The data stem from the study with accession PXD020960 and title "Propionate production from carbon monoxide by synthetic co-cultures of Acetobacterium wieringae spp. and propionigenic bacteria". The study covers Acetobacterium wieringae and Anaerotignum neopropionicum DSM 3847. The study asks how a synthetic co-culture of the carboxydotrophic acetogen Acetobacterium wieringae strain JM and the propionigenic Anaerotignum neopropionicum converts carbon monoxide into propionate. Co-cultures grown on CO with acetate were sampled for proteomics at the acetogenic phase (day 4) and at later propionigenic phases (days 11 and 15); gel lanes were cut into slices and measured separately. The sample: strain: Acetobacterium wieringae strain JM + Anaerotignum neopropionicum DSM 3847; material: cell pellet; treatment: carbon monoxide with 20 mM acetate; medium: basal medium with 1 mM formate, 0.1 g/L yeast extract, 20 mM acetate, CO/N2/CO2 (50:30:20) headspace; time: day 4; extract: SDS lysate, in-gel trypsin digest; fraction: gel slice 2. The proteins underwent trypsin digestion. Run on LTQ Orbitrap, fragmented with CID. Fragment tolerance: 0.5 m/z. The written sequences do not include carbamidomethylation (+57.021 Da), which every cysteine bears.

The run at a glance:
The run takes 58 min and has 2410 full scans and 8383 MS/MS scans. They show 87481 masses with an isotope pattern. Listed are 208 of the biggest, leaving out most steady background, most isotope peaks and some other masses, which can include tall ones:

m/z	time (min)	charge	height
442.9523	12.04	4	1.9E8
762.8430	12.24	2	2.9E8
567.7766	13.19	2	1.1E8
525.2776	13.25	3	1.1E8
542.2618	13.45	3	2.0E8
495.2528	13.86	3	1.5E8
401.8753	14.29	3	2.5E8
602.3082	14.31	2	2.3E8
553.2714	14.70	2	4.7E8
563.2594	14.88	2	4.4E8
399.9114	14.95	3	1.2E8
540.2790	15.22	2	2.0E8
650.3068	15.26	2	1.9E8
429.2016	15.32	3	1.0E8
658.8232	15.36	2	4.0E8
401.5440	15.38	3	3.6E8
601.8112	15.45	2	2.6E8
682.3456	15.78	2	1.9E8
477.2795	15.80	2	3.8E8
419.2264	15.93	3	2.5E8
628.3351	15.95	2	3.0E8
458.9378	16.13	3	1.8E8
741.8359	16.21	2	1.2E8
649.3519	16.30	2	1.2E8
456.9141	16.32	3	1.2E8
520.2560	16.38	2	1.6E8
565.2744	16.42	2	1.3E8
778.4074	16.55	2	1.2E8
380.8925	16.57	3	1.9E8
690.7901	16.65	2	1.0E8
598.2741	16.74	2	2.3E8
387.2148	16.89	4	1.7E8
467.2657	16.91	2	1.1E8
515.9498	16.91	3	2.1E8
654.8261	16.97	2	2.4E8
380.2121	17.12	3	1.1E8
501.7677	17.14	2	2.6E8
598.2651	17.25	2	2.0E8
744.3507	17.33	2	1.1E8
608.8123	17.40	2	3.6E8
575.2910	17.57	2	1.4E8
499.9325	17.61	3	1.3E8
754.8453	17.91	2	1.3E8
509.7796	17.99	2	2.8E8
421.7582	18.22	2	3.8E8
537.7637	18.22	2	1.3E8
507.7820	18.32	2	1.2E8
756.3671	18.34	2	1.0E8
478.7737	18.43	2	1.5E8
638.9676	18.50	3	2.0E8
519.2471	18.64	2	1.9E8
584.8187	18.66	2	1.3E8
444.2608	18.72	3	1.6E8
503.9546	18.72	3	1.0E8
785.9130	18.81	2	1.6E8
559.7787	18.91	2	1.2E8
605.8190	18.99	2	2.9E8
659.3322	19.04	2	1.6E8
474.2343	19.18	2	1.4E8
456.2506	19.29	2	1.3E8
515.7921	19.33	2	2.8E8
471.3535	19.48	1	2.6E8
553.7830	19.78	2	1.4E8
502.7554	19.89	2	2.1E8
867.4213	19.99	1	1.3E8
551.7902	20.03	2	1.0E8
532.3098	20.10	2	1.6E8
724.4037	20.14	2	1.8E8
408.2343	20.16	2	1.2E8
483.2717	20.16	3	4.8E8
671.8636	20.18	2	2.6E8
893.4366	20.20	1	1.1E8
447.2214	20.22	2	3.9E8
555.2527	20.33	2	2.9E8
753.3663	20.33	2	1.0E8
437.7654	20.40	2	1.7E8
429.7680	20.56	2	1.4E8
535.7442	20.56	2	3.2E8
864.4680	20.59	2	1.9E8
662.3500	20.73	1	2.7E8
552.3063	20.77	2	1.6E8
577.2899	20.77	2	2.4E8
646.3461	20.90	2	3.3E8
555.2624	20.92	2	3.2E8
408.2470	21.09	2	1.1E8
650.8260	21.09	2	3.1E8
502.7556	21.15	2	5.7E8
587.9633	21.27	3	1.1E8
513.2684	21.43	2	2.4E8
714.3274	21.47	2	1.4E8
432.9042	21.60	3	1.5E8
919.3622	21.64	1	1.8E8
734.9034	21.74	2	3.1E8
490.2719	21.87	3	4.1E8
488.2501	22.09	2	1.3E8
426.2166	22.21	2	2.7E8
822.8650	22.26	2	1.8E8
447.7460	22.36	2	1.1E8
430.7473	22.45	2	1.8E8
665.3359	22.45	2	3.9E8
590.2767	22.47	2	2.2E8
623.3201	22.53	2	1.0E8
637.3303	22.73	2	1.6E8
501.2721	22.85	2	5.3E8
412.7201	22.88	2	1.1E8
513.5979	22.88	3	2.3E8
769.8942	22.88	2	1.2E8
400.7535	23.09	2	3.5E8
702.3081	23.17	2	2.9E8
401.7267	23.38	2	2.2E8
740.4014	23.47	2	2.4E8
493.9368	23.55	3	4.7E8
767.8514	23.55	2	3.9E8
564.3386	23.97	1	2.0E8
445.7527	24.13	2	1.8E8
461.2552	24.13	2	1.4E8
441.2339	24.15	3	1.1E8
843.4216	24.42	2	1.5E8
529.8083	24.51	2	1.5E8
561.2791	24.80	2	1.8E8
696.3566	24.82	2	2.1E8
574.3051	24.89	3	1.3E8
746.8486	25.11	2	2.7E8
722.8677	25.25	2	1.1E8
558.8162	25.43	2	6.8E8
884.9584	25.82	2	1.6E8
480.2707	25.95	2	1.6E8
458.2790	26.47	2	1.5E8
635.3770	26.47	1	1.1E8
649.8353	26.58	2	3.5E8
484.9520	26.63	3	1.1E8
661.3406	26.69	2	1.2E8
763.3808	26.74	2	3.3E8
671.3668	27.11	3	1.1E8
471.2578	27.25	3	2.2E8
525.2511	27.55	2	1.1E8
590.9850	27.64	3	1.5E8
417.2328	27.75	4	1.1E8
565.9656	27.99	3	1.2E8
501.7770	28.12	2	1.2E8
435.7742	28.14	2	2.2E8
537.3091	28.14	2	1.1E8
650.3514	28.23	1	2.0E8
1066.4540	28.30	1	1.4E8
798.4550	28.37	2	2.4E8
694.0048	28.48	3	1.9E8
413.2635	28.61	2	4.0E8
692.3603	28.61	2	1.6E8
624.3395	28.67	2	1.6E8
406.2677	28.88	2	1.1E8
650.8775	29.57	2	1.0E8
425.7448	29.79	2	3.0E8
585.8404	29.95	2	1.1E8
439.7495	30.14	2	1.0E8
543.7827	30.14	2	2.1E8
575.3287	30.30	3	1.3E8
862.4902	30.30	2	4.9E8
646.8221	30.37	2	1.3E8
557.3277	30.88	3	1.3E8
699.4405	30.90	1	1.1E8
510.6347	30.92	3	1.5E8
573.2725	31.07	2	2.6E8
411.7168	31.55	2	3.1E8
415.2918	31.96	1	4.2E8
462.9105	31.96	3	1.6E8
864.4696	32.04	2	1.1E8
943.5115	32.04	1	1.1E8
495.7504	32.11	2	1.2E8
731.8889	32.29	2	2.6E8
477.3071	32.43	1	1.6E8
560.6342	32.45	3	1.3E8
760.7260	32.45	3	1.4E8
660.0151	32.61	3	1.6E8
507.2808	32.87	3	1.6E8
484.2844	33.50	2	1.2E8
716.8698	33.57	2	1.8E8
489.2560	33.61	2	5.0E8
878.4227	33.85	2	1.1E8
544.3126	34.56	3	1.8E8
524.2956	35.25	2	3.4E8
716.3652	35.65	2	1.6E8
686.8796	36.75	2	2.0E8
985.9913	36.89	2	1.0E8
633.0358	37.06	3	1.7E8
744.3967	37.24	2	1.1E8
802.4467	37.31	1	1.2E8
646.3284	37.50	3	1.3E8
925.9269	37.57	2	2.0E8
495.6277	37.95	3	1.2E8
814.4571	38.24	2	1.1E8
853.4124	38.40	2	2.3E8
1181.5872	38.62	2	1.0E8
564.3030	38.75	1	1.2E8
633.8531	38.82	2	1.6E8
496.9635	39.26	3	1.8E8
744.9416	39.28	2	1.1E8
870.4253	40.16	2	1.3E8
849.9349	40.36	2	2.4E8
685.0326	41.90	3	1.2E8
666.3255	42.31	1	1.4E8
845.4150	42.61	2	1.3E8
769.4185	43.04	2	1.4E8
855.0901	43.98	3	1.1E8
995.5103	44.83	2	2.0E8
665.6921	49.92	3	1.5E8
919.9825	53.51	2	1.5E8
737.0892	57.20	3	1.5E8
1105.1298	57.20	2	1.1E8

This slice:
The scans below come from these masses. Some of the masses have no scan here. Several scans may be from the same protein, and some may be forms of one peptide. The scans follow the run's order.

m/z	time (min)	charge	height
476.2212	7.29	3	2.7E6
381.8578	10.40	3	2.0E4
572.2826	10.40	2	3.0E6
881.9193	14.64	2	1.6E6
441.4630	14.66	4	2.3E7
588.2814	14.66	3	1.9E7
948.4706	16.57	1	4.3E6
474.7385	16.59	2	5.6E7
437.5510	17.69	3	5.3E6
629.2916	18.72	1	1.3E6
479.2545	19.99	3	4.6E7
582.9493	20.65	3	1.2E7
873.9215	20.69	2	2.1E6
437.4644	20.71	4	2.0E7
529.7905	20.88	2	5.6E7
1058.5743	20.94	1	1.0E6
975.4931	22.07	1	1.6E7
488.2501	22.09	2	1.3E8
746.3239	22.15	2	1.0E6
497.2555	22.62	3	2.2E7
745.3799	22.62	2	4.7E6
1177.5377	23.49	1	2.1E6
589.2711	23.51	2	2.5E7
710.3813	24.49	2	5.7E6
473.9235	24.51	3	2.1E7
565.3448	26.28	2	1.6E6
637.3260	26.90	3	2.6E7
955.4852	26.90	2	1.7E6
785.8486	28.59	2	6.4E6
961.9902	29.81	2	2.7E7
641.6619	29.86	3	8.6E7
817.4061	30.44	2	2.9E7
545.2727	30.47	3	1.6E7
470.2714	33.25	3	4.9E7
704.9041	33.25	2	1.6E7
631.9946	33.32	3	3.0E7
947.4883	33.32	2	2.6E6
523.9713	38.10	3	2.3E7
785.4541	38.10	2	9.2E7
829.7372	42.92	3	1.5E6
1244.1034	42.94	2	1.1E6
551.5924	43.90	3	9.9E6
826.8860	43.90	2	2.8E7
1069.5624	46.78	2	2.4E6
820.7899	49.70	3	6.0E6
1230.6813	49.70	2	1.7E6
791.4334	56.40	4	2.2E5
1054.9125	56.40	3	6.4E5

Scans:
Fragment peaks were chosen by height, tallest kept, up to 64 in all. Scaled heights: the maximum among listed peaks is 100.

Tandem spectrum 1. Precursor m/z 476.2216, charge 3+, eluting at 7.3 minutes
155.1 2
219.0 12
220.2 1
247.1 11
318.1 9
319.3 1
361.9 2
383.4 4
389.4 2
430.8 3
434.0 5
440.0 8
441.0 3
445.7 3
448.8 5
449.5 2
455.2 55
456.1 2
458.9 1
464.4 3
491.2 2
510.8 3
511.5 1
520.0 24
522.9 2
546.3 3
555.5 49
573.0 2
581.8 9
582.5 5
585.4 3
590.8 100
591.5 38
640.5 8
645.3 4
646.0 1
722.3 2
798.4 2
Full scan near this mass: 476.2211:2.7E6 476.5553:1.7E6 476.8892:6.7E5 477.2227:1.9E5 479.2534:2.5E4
Peak assignments: a2 219.0, b2 247.1, b3 318.1, y3 383.4, b4 389.4, y9 2+ 491.2, y10-H2O 2+ 510.8, y10 2+ 520.0, y11-H2O 2+ 546.3, y11 2+ 555.5, y12-H2O 2+ 581.8, y5 585.4, y12 2+ 590.8, b12 2+ 591.5, y13 2+ 640.5
Best match: M[Oxidation]VAAGTSAHSDHAR (0.99)
Source protein: Carbon monoxide dehydrogenase (cooS, A0A5D0WUD3)

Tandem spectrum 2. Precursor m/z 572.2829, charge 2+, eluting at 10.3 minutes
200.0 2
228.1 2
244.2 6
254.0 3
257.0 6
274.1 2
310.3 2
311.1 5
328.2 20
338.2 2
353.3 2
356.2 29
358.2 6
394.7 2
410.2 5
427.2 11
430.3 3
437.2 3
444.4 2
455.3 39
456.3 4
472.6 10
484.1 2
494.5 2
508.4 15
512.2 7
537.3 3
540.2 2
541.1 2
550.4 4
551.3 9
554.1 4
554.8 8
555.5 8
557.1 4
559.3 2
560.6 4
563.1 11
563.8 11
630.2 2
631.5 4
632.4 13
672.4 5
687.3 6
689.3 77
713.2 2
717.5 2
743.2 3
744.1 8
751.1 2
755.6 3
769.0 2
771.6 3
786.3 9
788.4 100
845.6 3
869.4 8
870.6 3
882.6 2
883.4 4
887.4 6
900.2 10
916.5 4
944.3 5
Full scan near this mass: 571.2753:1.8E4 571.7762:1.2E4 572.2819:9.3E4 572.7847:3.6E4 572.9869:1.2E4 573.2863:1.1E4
Peak assignments: y2 244.2, b4 257.0, a5 328.2, b5-H2O 338.2, b5 356.2, y3 358.2, a6 427.2, b6-H2O 437.2, b6 455.3, b6 M+1 456.3, y9 2+ or y4 472.6, y10 2+ 508.4, b7 512.2, parent-H2O 2+ 563.1, y5 632.4, y6 689.3, b9 786.3, y7 788.4, b10-NH3 883.4, y8 887.4, b10 900.2, y9 944.3
Best match: GAAGVVGCNNPK (0.99)
Source protein: Carbon monoxide dehydrogenase (cooS, A0A5D0WUD3)

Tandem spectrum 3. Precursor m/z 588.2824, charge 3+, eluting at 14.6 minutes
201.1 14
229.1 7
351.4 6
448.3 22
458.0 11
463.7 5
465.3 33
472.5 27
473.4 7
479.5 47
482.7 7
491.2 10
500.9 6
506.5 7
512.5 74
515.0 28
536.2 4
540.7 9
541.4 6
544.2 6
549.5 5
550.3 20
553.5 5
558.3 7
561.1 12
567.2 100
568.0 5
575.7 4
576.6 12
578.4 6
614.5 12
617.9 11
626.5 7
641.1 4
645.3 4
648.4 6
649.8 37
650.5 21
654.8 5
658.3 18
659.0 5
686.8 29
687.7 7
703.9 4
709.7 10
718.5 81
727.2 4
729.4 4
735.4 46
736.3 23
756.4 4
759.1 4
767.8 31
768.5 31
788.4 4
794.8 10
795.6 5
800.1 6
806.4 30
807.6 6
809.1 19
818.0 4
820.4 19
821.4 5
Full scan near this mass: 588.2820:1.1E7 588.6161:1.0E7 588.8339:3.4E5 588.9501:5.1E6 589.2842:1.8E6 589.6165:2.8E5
Peak assignments: a2 201.1, b2 229.1, y4 448.3, b4 465.3, y9 2+ 472.5, b8 2+ or y13 3+ 479.5, y14 3+ 512.5, b9 2+ 515.0, y10 2+ 540.7, b10 2+ 558.3, y11 2+ 614.5, y6 648.4, y12 2+ 649.8, b12 2+ 658.3, b13 2+ 686.8, y13 2+ 718.5, y7 735.4, y7 M+1 736.3, y14 2+ 767.8, y8-H2O 788.4, y8 806.4, b15 2+ 809.1, b7 820.4, b7 M+1 821.4
Best match: DIVHAM[Oxidation]HHASAEGPFK (0.99)
Source protein: Carbon monoxide dehydrogenase (cooS, A0A5D0WUD3)

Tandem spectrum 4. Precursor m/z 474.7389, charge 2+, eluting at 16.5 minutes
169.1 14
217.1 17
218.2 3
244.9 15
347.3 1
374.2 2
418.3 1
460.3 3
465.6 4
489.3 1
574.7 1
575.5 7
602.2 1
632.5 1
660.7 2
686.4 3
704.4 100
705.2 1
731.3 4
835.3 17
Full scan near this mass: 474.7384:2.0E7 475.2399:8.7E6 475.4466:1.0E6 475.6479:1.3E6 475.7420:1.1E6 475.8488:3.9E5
Peak assignments: a2 217.1, b2 244.9, b3 374.2, y4 460.3, parent-H2O 2+ 465.6, b4 489.3, y5 575.5, b5 602.2, y6-H2O 686.4, y6 704.4, b6 731.3, y7 835.3
Best match: IMEDIEAK (0.99)
Source protein: Carbon monoxide dehydrogenase (cooS, A0A5D0WUD3)

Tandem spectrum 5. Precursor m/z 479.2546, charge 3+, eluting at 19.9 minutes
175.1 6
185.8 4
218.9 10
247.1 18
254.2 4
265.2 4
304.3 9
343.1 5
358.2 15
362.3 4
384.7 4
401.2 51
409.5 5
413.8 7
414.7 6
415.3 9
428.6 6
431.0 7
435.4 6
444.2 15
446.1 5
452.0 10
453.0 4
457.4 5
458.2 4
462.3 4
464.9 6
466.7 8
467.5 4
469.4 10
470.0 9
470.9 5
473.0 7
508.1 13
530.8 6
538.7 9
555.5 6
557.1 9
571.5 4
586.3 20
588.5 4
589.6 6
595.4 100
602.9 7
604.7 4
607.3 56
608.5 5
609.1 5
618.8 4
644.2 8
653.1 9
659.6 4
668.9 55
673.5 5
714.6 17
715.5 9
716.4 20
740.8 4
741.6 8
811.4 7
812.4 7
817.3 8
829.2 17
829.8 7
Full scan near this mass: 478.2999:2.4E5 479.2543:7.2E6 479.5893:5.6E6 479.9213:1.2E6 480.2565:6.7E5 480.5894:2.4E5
Peak assignments: b2 247.1, y5 2+ 304.3, y3-H2O 343.1, b3-H2O 358.2, b7 2+ 415.3, b8 2+ 464.9, y8 2+ 466.7, y4 508.1, y9 2+ 530.8, b9 2+ 538.7, y10-H2O 2+ 586.3, y10 2+ 595.4, y5 607.3, y5 M+1 608.5, y11 2+ 668.9, b6 716.4, y7 817.3, b7 829.2
Best match: VFEKDPIVM[Oxidation]VDK (0.99)
Source protein: Carbon monoxide dehydrogenase (cooS, A0A5D0WUD3)

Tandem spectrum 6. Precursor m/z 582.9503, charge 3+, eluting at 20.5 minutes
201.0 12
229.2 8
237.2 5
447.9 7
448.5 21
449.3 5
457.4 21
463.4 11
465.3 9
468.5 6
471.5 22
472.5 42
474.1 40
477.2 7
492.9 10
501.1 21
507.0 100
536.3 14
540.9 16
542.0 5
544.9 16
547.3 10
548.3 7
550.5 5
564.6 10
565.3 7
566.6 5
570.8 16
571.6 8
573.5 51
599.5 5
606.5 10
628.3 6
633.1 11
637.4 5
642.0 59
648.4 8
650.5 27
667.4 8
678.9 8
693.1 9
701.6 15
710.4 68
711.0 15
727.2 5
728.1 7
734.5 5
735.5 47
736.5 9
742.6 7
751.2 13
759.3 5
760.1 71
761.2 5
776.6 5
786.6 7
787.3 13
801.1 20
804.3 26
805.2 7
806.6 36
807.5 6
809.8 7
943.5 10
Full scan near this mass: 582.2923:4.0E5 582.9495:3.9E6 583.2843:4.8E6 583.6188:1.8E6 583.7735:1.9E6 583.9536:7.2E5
Against scan 3, this peptide measures about 16.00 Da lighter. Shared peaks include that scan's b2, b4, y4, y6, y7, y8, y9 2+ and y10 2+. Moved by the same mass, divided by the ion's charge: that scan's b7 to 804.3, b9 2+ to 507.0, b10 2+ to 550.5, b12 2+ to 650.5, b13 2+ to 678.9.
Peak assignments: b2 229.2, y4 448.5, y4 M+1 449.3, b4 465.3, b8 2+ 471.5, y9 2+ 472.5, y13 3+ 474.1, b9 2+ 507.0, b5 536.3, y10 2+ 540.9, y15 3+ 544.9, b10 2+ 550.5, y11 2+ 606.5, y12 2+ 642.0, y6 648.4, b12 2+ 650.5, b6 667.4, b13 2+ 678.9, y13-H2O 2+ 701.6, y13 2+ 710.4, y7 735.5, y7 M+1 736.5, y14 2+ 760.1, b15 2+ 801.1, b7 804.3, b7 M+1 805.2, y8 806.6, y8 M+1 807.5, y9 943.5
Best match: DIVHAMHHASAEGPFK (0.99)
Source protein: Carbon monoxide dehydrogenase (cooS, A0A5D0WUD3)

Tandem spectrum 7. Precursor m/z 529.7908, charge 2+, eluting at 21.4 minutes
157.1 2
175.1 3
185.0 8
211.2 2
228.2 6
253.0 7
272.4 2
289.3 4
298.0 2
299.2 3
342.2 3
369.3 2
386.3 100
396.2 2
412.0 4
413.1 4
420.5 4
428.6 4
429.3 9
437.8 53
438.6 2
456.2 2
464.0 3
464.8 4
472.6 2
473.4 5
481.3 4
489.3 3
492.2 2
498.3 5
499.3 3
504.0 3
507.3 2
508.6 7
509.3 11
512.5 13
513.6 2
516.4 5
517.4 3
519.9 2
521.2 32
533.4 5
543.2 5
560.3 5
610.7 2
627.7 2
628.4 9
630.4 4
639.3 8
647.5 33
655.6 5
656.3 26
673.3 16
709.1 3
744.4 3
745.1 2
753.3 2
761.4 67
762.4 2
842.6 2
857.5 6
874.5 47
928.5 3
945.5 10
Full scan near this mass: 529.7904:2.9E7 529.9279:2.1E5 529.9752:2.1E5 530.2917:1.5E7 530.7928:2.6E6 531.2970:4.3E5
Peak assignments: y1 175.1, y2 289.3, y3-NH3 369.3, y3 386.3, y7 2+ 437.8, y8 2+ 473.4, a5 498.3, b5-NH3 509.3, parent-H2O 2+ 521.2, y4 533.4, y5-NH3 630.4, y5 647.5, b6-NH3 656.3, b6 673.3, y6-NH3 744.4, y6 761.4, y6 M+1 762.4, y7-NH3 857.5, y7 874.5, y8-NH3 928.5, y8 945.5
Best match: IAINNFPNR (0.99)
Source protein: Carbon monoxide dehydrogenase (cooS, A0A5D0WUD3)

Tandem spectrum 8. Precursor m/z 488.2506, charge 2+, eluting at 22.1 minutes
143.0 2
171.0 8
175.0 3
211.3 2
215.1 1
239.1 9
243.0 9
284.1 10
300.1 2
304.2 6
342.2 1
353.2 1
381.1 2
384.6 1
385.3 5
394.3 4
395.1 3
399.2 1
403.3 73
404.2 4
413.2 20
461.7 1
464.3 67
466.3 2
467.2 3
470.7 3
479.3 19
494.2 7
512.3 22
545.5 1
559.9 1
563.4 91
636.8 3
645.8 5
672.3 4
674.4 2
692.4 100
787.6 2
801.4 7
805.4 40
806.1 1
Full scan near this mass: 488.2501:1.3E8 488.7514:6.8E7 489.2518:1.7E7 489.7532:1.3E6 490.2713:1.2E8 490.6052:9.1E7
Peak assignments: a2 143.0, b2 171.0, y1 175.0, b3 284.1, y2 304.2, a4 385.3, y6-H2O 2+ 394.3, y6 2+ 403.3, b4 413.2, y3 464.3, parent-H2O 2+ 479.3, b5-H2O 494.2, b5 512.3, y4 563.4, b6 672.3, y5-H2O 674.4, y5 692.4, b7 801.4, y6 805.4
Best match: GLLEVCER (0.99)
Source protein: Carbon monoxide dehydrogenase (cooS, A0A5D0WUD3)

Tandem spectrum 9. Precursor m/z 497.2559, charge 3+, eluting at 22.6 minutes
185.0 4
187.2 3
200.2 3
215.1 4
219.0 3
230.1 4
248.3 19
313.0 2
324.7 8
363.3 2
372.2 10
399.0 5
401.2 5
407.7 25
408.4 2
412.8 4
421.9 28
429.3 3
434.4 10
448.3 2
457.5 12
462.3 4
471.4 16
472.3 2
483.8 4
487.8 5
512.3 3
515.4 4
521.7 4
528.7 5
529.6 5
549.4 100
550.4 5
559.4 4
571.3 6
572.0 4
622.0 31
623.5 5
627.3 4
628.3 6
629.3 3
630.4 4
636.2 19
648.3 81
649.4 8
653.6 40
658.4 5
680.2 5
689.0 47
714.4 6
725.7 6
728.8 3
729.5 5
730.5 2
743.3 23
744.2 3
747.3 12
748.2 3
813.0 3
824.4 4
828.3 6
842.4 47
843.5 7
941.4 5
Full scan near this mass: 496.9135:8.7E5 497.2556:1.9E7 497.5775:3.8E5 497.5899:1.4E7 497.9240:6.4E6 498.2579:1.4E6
Peak assignments: b2 185.0, y2-H2O 230.1, y2 248.3, y6 2+ 324.7, b6 2+ 372.2, b7 2+ 421.9, y4 434.4, b8 2+ 471.4, b9 2+ 528.7, y5 549.4, y5 M+1 550.4, b11 2+ 622.0, b5 628.3, b5 M+1 629.3, y6 648.3, y6 M+1 649.4, y11 2+ 653.6, y12 2+ 689.0, b6 743.3, b6 M+1 744.2, y7 747.3, y7 M+1 748.2, b7 842.4, b7 M+1 843.5, b8 941.4
Best match: IAKEWDVVDADTK (0.99)
Source protein: Carbon monoxide dehydrogenase (cooS, A0A5D0WUD3)

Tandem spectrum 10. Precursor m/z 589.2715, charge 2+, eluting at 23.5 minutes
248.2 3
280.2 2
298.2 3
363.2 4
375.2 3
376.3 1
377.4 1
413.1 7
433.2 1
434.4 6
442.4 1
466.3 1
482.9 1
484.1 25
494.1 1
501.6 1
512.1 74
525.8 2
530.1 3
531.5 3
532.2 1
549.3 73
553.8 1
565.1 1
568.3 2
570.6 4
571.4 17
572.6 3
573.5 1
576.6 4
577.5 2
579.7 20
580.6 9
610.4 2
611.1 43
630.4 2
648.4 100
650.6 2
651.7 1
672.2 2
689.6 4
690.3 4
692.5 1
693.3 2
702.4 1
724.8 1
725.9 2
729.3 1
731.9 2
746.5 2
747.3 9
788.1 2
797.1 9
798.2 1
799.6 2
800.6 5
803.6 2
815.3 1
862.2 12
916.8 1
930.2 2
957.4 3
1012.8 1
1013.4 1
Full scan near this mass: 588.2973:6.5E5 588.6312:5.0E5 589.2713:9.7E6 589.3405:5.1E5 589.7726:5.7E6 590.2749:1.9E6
Compared with scan 9, the neutral mass is about 312.22 Da lighter. The peaks in common include that scan's y2, y4, y5, y6 and y7. Shifted by that mass: that scan's b7 to 530.1 (b4 here).
Peak assignments: y2 248.2, b2-H2O 298.2, y3 363.2, b3-H2O 413.1, y4 434.4, b4-H2O 512.1, b4 530.1, y5 549.3, y6-H2O 630.4, y6 648.4, y7 747.3, y8 862.2, b8 930.2
Best match: EWDVVDADTK (0.99)
Source protein: Carbon monoxide dehydrogenase (cooS, A0A5D0WUD3)

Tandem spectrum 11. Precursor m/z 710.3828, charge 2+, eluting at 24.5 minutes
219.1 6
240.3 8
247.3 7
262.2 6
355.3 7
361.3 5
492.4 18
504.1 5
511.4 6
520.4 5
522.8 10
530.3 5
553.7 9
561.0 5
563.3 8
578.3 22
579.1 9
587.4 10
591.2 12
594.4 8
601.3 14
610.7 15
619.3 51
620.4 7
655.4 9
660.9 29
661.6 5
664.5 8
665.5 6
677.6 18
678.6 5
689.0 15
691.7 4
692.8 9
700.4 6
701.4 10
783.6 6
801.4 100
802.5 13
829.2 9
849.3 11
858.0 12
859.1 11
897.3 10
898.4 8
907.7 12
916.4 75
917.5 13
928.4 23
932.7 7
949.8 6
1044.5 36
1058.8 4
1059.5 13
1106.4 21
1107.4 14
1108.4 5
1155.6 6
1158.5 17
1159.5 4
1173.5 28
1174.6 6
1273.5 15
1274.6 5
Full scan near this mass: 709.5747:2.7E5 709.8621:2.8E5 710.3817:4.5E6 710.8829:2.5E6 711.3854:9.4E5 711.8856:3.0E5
Compared with scan 5, the neutral mass is about 15.99 Da lighter. Shifted by that mass, divided by the ion's charge: that scan's y5 to 591.2, y7 to 801.4, y9 2+ to 522.8, y10 2+ to 587.4, y11 2+ to 660.9.
Peak assignments: a2 219.1, y2 262.2, y3 361.3, b4 504.1, y9 2+ 522.8, y10-H2O 2+ 578.3, y10 2+ 587.4, y5 591.2, b5-H2O 601.3, b5 619.3, b5 M+1 620.4, y11 2+ 660.9, parent-H2O 2+ 701.4, y7 801.4, y7 M+1 802.5, y8 916.4, y8 M+1 917.5, b8 928.4, y9 1044.5, b9 1059.5, y10-H2O 1155.6, b10 1158.5, b10 M+1 1159.5, y10 1173.5, y10 M+1 1174.6, b11 1273.5, b11 M+1 1274.6
Best match: VFEKDPIVMVDK (0.99)
Source protein: Carbon monoxide dehydrogenase (cooS, A0A5D0WUD3)

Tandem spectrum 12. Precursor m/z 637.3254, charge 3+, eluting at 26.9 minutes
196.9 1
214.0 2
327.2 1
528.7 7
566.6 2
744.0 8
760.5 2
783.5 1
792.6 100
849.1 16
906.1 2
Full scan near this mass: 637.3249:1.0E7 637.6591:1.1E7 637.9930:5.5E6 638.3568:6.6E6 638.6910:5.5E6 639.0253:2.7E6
Peak assignments: b2 214.0, b3 327.2, y13 2+ 744.0, y14 2+ 792.6, y15 2+ 849.1
Best match: VNIPPVLHM[Oxidation]GSCVDISR (0.90)
Source protein: Carbon monoxide dehydrogenase (cooS, A0A5D0WUD3)

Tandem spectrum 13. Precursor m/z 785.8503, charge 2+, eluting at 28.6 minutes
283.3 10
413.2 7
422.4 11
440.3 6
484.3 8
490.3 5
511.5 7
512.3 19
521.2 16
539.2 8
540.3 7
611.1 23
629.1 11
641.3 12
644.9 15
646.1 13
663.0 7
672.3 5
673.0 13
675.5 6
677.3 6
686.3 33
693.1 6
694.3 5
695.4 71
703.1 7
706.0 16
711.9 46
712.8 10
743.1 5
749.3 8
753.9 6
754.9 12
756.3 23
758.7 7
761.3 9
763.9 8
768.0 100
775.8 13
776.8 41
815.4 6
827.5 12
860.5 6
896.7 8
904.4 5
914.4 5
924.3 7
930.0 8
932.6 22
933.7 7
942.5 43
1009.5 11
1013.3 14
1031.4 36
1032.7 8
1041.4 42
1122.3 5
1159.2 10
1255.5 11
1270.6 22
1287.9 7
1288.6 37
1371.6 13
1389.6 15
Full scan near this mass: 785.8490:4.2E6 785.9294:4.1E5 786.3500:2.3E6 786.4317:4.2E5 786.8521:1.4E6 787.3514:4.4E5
Against scan 10, this peptide measures about 393.16 Da heavier. Shifted by that mass: scan 10's y2 to 641.3 (y5 here), y3 to 756.3 (y6 here), y4 to 827.5 (y7 here), y5 to 942.5 (y8 here), y6 to 1041.4 (y9 here).
Peak assignments: y2 283.3, b3-H2O 413.2, b4-H2O or y9-H2O 2+ 512.3, y9 2+ 521.2, y4 540.3, y5 641.3, b11 2+ 644.9, b12 2+ 695.4, y6 756.3, parent-H2O 2+ 776.8, b7 815.4, y7 827.5, y8-H2O 924.3, y8 942.5, b9-H2O 1013.3, b9 1031.4, y9 1041.4, y11 1255.5, b11-H2O 1270.6, b11 1288.6, b12-H2O 1371.6, b12 1389.6
Best match: EWDVVDADTKETY (0.99)
Source protein: Carbon monoxide dehydrogenase (cooS, A0A5D0WUD3)

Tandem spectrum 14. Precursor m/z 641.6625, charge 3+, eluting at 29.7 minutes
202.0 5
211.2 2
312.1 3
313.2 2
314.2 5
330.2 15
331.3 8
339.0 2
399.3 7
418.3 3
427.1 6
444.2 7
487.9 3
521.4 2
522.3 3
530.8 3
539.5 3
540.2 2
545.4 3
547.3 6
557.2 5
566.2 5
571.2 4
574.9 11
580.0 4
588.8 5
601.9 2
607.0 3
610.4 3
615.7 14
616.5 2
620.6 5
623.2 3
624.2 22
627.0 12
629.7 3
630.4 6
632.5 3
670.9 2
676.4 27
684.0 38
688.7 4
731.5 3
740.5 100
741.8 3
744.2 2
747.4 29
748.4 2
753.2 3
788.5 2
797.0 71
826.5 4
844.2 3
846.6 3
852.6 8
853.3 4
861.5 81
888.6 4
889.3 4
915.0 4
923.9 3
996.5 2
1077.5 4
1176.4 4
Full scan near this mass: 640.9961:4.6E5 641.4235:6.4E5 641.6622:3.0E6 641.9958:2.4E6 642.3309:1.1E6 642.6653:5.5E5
Peak assignments: b2 202.0, y3 331.3, b4-NH3 427.1, b4 444.2, y9 2+ 487.9, b5-NH3 540.2, y10 2+ 545.4, y5 547.3, b5 557.2, y15 3+ 574.9, b10 2+ 588.8, b11-H2O 2+ or b11-NH3 2+ 615.7, b11 2+ 624.2, y11 2+ 627.0, y6 676.4, y12 2+ 684.0, y13 2+ 740.5, y7 747.4, y7 M+1 748.4, y14 2+ or b14 2+ 797.0, y8 846.6, y15 2+ 861.5, b9 1077.5
Best match: SNEILNYDKVAEESLAK (0.99)
Source protein: Carbon monoxide dehydrogenase (cooS, A0A5D0WUD3)

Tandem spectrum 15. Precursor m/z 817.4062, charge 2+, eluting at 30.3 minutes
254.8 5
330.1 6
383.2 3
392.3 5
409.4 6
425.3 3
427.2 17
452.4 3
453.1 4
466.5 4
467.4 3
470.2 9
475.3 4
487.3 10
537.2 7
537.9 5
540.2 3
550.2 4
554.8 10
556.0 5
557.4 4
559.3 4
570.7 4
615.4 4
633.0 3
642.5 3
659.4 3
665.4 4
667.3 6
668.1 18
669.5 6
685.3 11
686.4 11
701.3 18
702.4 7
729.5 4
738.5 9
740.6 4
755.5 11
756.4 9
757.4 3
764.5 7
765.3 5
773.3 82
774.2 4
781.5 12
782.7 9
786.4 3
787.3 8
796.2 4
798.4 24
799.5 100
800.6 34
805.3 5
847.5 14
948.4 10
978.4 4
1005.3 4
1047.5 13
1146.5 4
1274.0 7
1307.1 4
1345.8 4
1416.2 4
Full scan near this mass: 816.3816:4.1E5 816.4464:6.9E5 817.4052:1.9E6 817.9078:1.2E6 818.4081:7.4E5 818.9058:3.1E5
Peak assignments: b4-H2O or y5-H2O 470.2, b6 686.4, y14-H2O 2+ 701.3, y8-NH3 773.3, y8-NH3 M+1 774.2, b7 787.3, y9 847.5, y10 948.4, y11 1047.5
Best match: DVICVVTGCAAQAAAK (0.98)
Source protein: Carbon monoxide dehydrogenase (cooS, A0A5D0WUD3)

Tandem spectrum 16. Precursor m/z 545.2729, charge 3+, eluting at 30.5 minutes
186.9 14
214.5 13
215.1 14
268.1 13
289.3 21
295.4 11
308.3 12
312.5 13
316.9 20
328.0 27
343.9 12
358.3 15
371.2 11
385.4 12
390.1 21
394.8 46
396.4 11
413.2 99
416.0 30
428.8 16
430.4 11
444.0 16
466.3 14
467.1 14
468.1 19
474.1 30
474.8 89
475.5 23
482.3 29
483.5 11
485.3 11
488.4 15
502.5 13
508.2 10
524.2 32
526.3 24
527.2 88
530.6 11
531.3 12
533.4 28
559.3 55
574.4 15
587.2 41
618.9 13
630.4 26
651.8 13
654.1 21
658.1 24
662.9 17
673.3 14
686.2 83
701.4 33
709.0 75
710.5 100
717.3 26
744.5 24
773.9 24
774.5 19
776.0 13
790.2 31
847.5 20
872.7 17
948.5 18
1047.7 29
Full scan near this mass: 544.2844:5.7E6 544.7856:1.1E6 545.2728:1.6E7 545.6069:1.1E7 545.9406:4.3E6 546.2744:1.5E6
Peak assignments: b2 215.1, b3 328.0, y10 2+ 474.8, y5 or b4 488.4, y11 2+ 524.2, y6 559.3, b5 587.2, y7 630.4, y13 2+ 654.1, b13 2+ 673.3, b6 686.2, b14 2+ 709.0, y14 2+ 710.5, b15 2+ 744.5, y8 790.2, y10 948.5
Best match: DVICVVTGCAAQAAAK (0.99)
Source protein: Carbon monoxide dehydrogenase (cooS, A0A5D0WUD3)

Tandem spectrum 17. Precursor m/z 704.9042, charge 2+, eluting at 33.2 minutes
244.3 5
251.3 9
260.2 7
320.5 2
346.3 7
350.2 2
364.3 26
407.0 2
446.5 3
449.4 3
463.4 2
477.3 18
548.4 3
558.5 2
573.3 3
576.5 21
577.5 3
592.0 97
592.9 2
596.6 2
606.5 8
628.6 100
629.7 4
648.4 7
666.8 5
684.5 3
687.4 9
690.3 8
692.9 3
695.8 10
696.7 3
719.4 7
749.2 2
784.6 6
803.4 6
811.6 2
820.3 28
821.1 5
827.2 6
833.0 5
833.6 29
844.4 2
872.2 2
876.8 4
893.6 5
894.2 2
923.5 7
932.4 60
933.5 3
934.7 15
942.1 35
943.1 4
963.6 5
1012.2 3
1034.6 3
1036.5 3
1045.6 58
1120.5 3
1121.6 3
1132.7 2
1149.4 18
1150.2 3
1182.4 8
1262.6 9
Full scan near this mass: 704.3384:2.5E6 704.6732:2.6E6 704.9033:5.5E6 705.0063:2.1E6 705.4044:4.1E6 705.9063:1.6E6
Peak assignments: y2 260.2, b3-H2O 346.3, b3 364.3, y4 446.5, a4 449.4, b4 477.3, a5 548.4, b5-H2O 558.5, b5 576.5, b5 M+1 577.5, y10 2+ 592.0, y5 606.5, y11 2+ 648.4, parent-H2O 2+ 695.8, y6 719.4, y7 833.6, y8 932.4, y8 M+1 933.5, b8 963.6, b9 1034.6, y9 1045.6, b10-NH3 1132.7, b10 1149.4, b11 1262.6
Best match: ILHLVNLCADLK (0.99)
Source protein: Carbon monoxide dehydrogenase (cooS, A0A5D0WUD3)

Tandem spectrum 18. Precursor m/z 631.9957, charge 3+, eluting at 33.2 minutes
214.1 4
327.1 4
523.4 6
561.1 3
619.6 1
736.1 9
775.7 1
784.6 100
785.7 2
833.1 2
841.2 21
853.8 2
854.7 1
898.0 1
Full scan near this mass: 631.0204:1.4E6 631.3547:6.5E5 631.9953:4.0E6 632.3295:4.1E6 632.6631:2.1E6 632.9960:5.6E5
Against scan 12, the neutral mass is about 15.99 Da lighter. Shared peaks include scan 12's b2 and b3. Moved by the same mass, divided by the ion's charge: scan 12's y13 2+ to 736.1, y14 2+ to 784.6, y15 2+ to 841.2.
Peak assignments: b2 214.1, b3 327.1, y14 3+ 523.4, y15 3+ 561.1, y13 2+ 736.1, y14 2+ 784.6, y15 2+ 841.2
Best match: VNIPPVLHMGSCVDISR (0.90)
Source protein: Carbon monoxide dehydrogenase (cooS, A0A5D0WUD3)

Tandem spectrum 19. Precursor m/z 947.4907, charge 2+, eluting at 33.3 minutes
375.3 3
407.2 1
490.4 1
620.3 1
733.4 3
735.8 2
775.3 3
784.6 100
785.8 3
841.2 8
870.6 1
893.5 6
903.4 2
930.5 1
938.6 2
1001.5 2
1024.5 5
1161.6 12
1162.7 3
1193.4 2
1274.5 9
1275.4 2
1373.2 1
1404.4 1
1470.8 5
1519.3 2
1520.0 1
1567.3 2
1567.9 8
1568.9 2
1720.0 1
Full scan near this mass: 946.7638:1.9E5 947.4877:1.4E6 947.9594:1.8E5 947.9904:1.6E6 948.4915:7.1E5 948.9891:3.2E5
Peak assignments: y3 375.3, b4-NH3 407.2, y4 490.4, b7 733.4, y14-H2O 2+ 775.3, y14 2+ 784.6, y15 2+ 841.2, b8 870.6, y8 893.5, b9 1001.5, y9 1024.5, y10 1161.6, y10 M+1 1162.7, y11 1274.5, y11 M+1 1275.4, y13 1470.8, y14 1567.9, y14 M+1 1568.9, b16 1720.0
Best match: VNIPPVLHMGSCVDISR (0.99)
Source protein: Carbon monoxide dehydrogenase (cooS, A0A5D0WUD3)

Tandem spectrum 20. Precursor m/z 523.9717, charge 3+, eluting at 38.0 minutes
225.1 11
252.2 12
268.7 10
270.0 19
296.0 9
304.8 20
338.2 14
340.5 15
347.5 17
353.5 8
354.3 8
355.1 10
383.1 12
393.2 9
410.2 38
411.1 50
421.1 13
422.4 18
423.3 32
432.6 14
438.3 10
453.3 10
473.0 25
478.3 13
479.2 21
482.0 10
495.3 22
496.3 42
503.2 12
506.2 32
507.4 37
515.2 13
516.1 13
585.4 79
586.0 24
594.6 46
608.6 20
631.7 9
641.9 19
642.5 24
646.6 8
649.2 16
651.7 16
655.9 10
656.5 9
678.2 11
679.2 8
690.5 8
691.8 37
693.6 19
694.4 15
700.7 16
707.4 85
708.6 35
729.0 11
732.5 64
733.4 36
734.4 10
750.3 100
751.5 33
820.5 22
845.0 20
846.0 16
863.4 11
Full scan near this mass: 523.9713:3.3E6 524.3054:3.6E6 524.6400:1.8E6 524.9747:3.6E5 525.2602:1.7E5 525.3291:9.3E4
Peak assignments: b3-H2O 252.2, b8 2+ 411.1, y9 2+ 482.0, y11 2+ 594.6, b7 707.4, b7 M+1 708.6, y14 2+ 729.0, y7 750.3, b8 820.5, y8 863.4
Best match: LGVIPQVLGSPNFTK (0.99)
Source protein: Carbon monoxide dehydrogenase (cooS, A0A5D0WUD3)

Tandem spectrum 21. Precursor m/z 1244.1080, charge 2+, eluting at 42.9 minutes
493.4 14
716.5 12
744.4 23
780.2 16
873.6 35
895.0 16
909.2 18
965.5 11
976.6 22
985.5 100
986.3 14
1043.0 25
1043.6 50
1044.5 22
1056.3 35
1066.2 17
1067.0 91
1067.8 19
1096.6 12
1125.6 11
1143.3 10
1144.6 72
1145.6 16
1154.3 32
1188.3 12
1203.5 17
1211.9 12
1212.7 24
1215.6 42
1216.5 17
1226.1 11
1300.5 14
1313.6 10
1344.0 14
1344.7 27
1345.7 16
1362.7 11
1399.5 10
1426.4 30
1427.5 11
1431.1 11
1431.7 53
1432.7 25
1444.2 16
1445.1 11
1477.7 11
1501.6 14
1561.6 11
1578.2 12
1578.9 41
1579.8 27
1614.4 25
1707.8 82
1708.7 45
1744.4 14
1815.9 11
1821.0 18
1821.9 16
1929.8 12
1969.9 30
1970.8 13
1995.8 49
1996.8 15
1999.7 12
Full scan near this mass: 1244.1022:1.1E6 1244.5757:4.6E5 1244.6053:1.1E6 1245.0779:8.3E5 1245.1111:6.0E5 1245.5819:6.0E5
Peak assignments: y14 2+ 716.5, y7 744.4, b7 780.2, y8 873.6, b8 909.2, y10 1043.6, y10 M+1 1044.5, b9 1056.3, y19 2+ 1066.2, b10-H2O 1125.6, b10 1143.3, y11 1144.6, y11 M+1 1145.6, y12 1215.6, y12 M+1 1216.5, y13 1344.7, y13 M+1 1345.7, y14 1431.7, y14 M+1 1432.7, b14 1501.6, y15 1578.9, y15 M+1 1579.8, y16 1707.8, y16 M+1 1708.7, y17 1821.0, y17 M+1 1821.9, b19 1999.7
Best match: IAGDM[Oxidation]YIEFSEATGLENAAEIVK (0.99)
Source protein: Carbon monoxide dehydrogenase (cooS, A0A5D0WUD3)

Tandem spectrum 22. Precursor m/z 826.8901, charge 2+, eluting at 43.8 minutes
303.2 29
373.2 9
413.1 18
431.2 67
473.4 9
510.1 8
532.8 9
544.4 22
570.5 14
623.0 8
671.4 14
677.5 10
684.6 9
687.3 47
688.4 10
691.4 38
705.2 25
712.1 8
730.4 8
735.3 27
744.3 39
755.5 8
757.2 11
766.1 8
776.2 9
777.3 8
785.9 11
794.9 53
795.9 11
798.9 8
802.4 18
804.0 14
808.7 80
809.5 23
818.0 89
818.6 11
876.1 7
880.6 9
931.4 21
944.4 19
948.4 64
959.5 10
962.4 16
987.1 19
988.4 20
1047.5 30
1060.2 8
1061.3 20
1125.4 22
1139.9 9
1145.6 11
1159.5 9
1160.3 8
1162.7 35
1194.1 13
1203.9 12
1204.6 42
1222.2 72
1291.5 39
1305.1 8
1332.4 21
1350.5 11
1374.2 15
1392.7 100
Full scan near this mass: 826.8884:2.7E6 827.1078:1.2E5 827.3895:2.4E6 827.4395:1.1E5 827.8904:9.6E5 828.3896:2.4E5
Peak assignments: y2 303.2, y4-H2O 413.1, y4 431.2, b4-H2O 473.4, y5 544.4, b6-H2O 687.3, b6-H2O M+1 688.4, y6 691.4, b6 705.2, b13 2+ 744.3, y7-H2O 802.4, parent-H2O 2+ 818.0, y8-NH3 931.4, b8-H2O 944.4, y8 948.4, b8 962.4, y9 1047.5, y10 1162.7, b10-H2O 1204.6, y11 1291.5, b12 1350.5, y12 1392.7
Best match: LM[Oxidation]TEDVQEFIGAHF (0.99)
Source protein: Carbon monoxide dehydrogenase (cooS, A0A5D0WUD3)

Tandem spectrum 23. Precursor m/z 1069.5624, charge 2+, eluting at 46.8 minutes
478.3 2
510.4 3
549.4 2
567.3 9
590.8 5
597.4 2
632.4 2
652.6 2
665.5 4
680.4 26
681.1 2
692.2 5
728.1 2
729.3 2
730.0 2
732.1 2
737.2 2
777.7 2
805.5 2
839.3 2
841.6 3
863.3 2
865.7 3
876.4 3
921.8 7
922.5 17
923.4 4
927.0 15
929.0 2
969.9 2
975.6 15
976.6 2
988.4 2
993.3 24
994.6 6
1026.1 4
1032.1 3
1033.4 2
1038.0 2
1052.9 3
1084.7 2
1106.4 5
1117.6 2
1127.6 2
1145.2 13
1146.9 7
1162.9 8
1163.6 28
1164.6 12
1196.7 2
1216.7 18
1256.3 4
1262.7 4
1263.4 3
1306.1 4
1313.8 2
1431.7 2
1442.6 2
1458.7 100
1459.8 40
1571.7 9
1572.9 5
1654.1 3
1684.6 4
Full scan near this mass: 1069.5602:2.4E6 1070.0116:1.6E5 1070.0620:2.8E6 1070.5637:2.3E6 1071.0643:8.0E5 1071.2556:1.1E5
Peak assignments: y4 510.4, b6 567.3, b7 680.4, b9 876.4, y7 922.5, y7 M+1 923.4, y17 2+ 927.0, b10 975.6, b10 M+1 976.6, y8 993.3, y9 1106.4, b12-H2O 1127.6, y10 1163.6, y10 M+1 1164.6, b13 1216.7, y11 1262.7, b14 1313.8, b15 1442.6, y13 1458.7, y13 M+1 1459.8, y14 1571.7
Best match: GIDPALLPVVGIAPEWM[Oxidation]SEK (0.99)
Source protein: Carbon monoxide dehydrogenase (cooS, A0A5D0WUD3)

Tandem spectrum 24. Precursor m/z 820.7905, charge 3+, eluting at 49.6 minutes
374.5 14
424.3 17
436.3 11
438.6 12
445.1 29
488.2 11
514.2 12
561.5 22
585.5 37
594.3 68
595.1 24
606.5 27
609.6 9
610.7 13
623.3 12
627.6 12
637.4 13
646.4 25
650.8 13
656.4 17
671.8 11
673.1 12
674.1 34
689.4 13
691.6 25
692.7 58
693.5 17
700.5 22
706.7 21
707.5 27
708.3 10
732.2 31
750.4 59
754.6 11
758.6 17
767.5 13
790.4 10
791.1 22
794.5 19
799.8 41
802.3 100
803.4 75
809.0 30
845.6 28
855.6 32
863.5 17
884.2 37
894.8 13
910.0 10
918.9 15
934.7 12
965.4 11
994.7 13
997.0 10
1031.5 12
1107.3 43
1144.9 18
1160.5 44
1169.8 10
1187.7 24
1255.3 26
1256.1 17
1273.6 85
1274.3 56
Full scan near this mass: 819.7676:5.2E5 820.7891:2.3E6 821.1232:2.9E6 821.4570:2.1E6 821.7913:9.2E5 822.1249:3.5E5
Relative to scan 20, this peptide measures about 890.46 Da heavier. Shared peaks include scan 20's y7, y8 and y11 2+.
Peak assignments: y11 2+ 594.3, y5 606.5, b7 627.6, b13 2+ 637.4, y12 2+ 650.8, y13 2+ or a8 700.5, y7 750.4, b16 2+ 799.8, y8 863.5, y19 2+ 1031.5, b22 2+ 1107.3, b12 1160.5, y11 1187.7, b13 1273.6
Best match: VVGSGINTYLGVIPQVLGSPNFTK (0.90)
Source protein: Carbon monoxide dehydrogenase (cooS, A0A5D0WUD3)

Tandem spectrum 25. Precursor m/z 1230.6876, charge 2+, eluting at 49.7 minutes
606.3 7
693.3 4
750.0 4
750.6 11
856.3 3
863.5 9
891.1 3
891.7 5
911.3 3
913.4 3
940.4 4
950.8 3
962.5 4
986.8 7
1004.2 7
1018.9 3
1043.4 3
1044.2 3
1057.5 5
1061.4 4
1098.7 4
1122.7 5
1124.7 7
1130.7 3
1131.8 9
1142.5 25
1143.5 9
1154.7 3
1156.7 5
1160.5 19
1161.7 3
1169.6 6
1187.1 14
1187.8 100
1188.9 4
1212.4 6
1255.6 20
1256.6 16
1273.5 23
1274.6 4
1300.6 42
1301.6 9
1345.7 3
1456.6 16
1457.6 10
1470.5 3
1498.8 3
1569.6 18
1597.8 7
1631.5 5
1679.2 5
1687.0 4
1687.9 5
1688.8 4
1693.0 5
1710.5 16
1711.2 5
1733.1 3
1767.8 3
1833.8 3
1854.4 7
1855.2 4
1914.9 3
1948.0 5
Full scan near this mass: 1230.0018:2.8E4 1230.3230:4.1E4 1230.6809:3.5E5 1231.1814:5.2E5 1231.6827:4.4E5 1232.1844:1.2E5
Same neutral mass as scan 24, in a different charge state and at about the same time. Recurring here: scan 24's b12, b13, y5, y8 and y11.
Peak assignments: y5 606.3, y6 693.3, y8 863.5, y9 962.5, b10 1004.2, b11-H2O 1043.4, b11 1061.4, y22 2+ 1131.8, b12-H2O 1142.5, b12 1160.5, y11-H2O 1169.6, y11 1187.8, y11 M+1 1188.9, b13-H2O 1255.6, b13 1273.5, b13 M+1 1274.6, y12 1300.6, y12 M+1 1301.6, y14 1456.6, y14 M+1 1457.6, b15 1498.8, y15 1569.6, b16 1597.8, b17 1710.5, b18 1767.8, y17 1833.8, y18 1948.0
Best match: VVGSGINTYLGVIPQVLGSPNFTK (0.99)
Source protein: Carbon monoxide dehydrogenase (cooS, A0A5D0WUD3)

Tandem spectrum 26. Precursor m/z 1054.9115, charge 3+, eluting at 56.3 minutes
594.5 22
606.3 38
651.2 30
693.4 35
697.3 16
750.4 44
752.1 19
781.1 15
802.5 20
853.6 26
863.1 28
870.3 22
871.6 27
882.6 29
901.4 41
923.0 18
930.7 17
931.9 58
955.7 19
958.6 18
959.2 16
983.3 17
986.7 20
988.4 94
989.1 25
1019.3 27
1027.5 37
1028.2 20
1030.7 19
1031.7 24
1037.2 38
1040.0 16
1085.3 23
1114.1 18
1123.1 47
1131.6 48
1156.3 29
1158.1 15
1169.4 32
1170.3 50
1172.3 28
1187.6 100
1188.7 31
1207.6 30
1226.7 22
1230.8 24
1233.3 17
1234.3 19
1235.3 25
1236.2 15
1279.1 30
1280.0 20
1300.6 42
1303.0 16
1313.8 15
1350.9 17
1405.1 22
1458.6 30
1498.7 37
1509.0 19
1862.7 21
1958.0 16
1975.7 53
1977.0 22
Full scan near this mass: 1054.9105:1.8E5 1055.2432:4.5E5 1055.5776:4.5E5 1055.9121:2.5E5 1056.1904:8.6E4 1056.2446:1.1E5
Against scan 25, this peptide measures about 702.35 Da heavier. Shared peaks include that scan's y5, y6, y11, y12 and y22 2+.
Peak assignments: y11 2+ 594.5, y5 606.3, y12 2+ 651.2, y6 693.4, y7 750.4, b8 802.5, b18 2+ 882.6, b9 901.4, b19-H2O 2+ 923.0, b19 2+ 931.9, b10 958.6, b20 2+ 988.4, b11-H2O 1027.5, b21-H2O 2+ 1028.2, b21 2+ 1037.2, y22 2+ 1131.6, y23-H2O 2+ 1172.3, y11 1187.6, y11 M+1 1188.7, b24 2+ 1207.6, b25-H2O 2+ 1226.7, y24 2+ 1230.8, b26 2+ 1279.1, y12 1300.6, y27 2+ 1405.1, b29 2+ 1458.6, b30 2+ 1509.0, b20-H2O 1958.0
Best match: AVAIANYVVGSGINTYLGVIPQVLGSPNFTK (0.90)
Source protein: Carbon monoxide dehydrogenase (cooS, A0A5D0WUD3)

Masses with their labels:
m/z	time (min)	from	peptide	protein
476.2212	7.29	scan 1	M[Oxidation]VAAGTSAHSDHAR	cooS
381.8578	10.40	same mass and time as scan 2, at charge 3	GAAGVVGCNNPK	cooS
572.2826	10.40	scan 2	GAAGVVGCNNPK	cooS
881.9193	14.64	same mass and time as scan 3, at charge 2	DIVHAM[Oxidation]HHASAEGPFK	cooS
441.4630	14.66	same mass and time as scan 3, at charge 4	DIVHAM[Oxidation]HHASAEGPFK	cooS
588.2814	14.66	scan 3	DIVHAM[Oxidation]HHASAEGPFK	cooS
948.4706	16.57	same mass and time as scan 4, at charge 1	IMEDIEAK	cooS
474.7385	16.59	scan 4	IMEDIEAK	cooS
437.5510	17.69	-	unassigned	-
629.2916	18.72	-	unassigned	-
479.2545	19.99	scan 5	VFEKDPIVM[Oxidation]VDK	cooS
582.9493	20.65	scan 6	DIVHAMHHASAEGPFK	cooS
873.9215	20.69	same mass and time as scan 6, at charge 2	DIVHAMHHASAEGPFK	cooS
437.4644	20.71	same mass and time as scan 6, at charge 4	DIVHAMHHASAEGPFK	cooS
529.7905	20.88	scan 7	IAINNFPNR	cooS
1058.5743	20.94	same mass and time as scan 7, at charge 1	IAINNFPNR	cooS
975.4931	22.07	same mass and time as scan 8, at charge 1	GLLEVCER	cooS
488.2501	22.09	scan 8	GLLEVCER	cooS
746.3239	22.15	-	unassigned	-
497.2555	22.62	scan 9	IAKEWDVVDADTK	cooS
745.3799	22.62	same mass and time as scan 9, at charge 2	IAKEWDVVDADTK	cooS
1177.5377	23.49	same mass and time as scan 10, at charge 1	EWDVVDADTK	cooS
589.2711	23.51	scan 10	EWDVVDADTK	cooS
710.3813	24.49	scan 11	VFEKDPIVMVDK	cooS
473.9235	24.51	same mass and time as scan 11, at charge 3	VFEKDPIVMVDK	cooS
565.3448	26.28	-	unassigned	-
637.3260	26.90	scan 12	VNIPPVLHM[Oxidation]GSCVDISR	cooS
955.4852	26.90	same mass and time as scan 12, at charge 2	VNIPPVLHM[Oxidation]GSCVDISR	cooS
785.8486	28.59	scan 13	EWDVVDADTKETY	cooS
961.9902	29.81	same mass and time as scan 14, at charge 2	SNEILNYDKVAEESLAK	cooS
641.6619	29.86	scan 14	SNEILNYDKVAEESLAK	cooS
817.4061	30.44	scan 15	DVICVVTGCAAQAAAK	cooS
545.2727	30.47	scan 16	DVICVVTGCAAQAAAK	cooS
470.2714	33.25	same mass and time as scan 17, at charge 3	ILHLVNLCADLK	cooS
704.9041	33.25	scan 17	ILHLVNLCADLK	cooS
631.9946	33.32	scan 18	VNIPPVLHMGSCVDISR	cooS
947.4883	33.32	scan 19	VNIPPVLHMGSCVDISR	cooS
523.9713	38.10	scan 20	LGVIPQVLGSPNFTK	cooS
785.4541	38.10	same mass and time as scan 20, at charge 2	LGVIPQVLGSPNFTK	cooS
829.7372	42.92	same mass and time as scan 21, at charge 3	IAGDM[Oxidation]YIEFSEATGLENAAEIVK	cooS
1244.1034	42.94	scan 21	IAGDM[Oxidation]YIEFSEATGLENAAEIVK	cooS
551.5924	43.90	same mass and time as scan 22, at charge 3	LM[Oxidation]TEDVQEFIGAHF	cooS
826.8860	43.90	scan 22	LM[Oxidation]TEDVQEFIGAHF	cooS
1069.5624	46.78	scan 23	GIDPALLPVVGIAPEWM[Oxidation]SEK	cooS
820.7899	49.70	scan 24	VVGSGINTYLGVIPQVLGSPNFTK	cooS
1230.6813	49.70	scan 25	VVGSGINTYLGVIPQVLGSPNFTK	cooS
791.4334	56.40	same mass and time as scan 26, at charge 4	AVAIANYVVGSGINTYLGVIPQVLGSPNFTK	cooS
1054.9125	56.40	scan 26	AVAIANYVVGSGINTYLGVIPQVLGSPNFTK	cooS

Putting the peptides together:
- Scans 1, 2, 3, 4, 5, 6, 7, 8, 9, 10, 11, 12, 13, 14, 15, 16, 17, 18, 19, 20, 21, 22, 23, 24, 25 and 26: 20 peptides of Carbon monoxide dehydrogenase (cooS, A0A5D0WUD3). These scans cover residues 2-18, 85-114, 124-139, 359-390, 446-457, 475-490 and 505-626 of its 632 residues.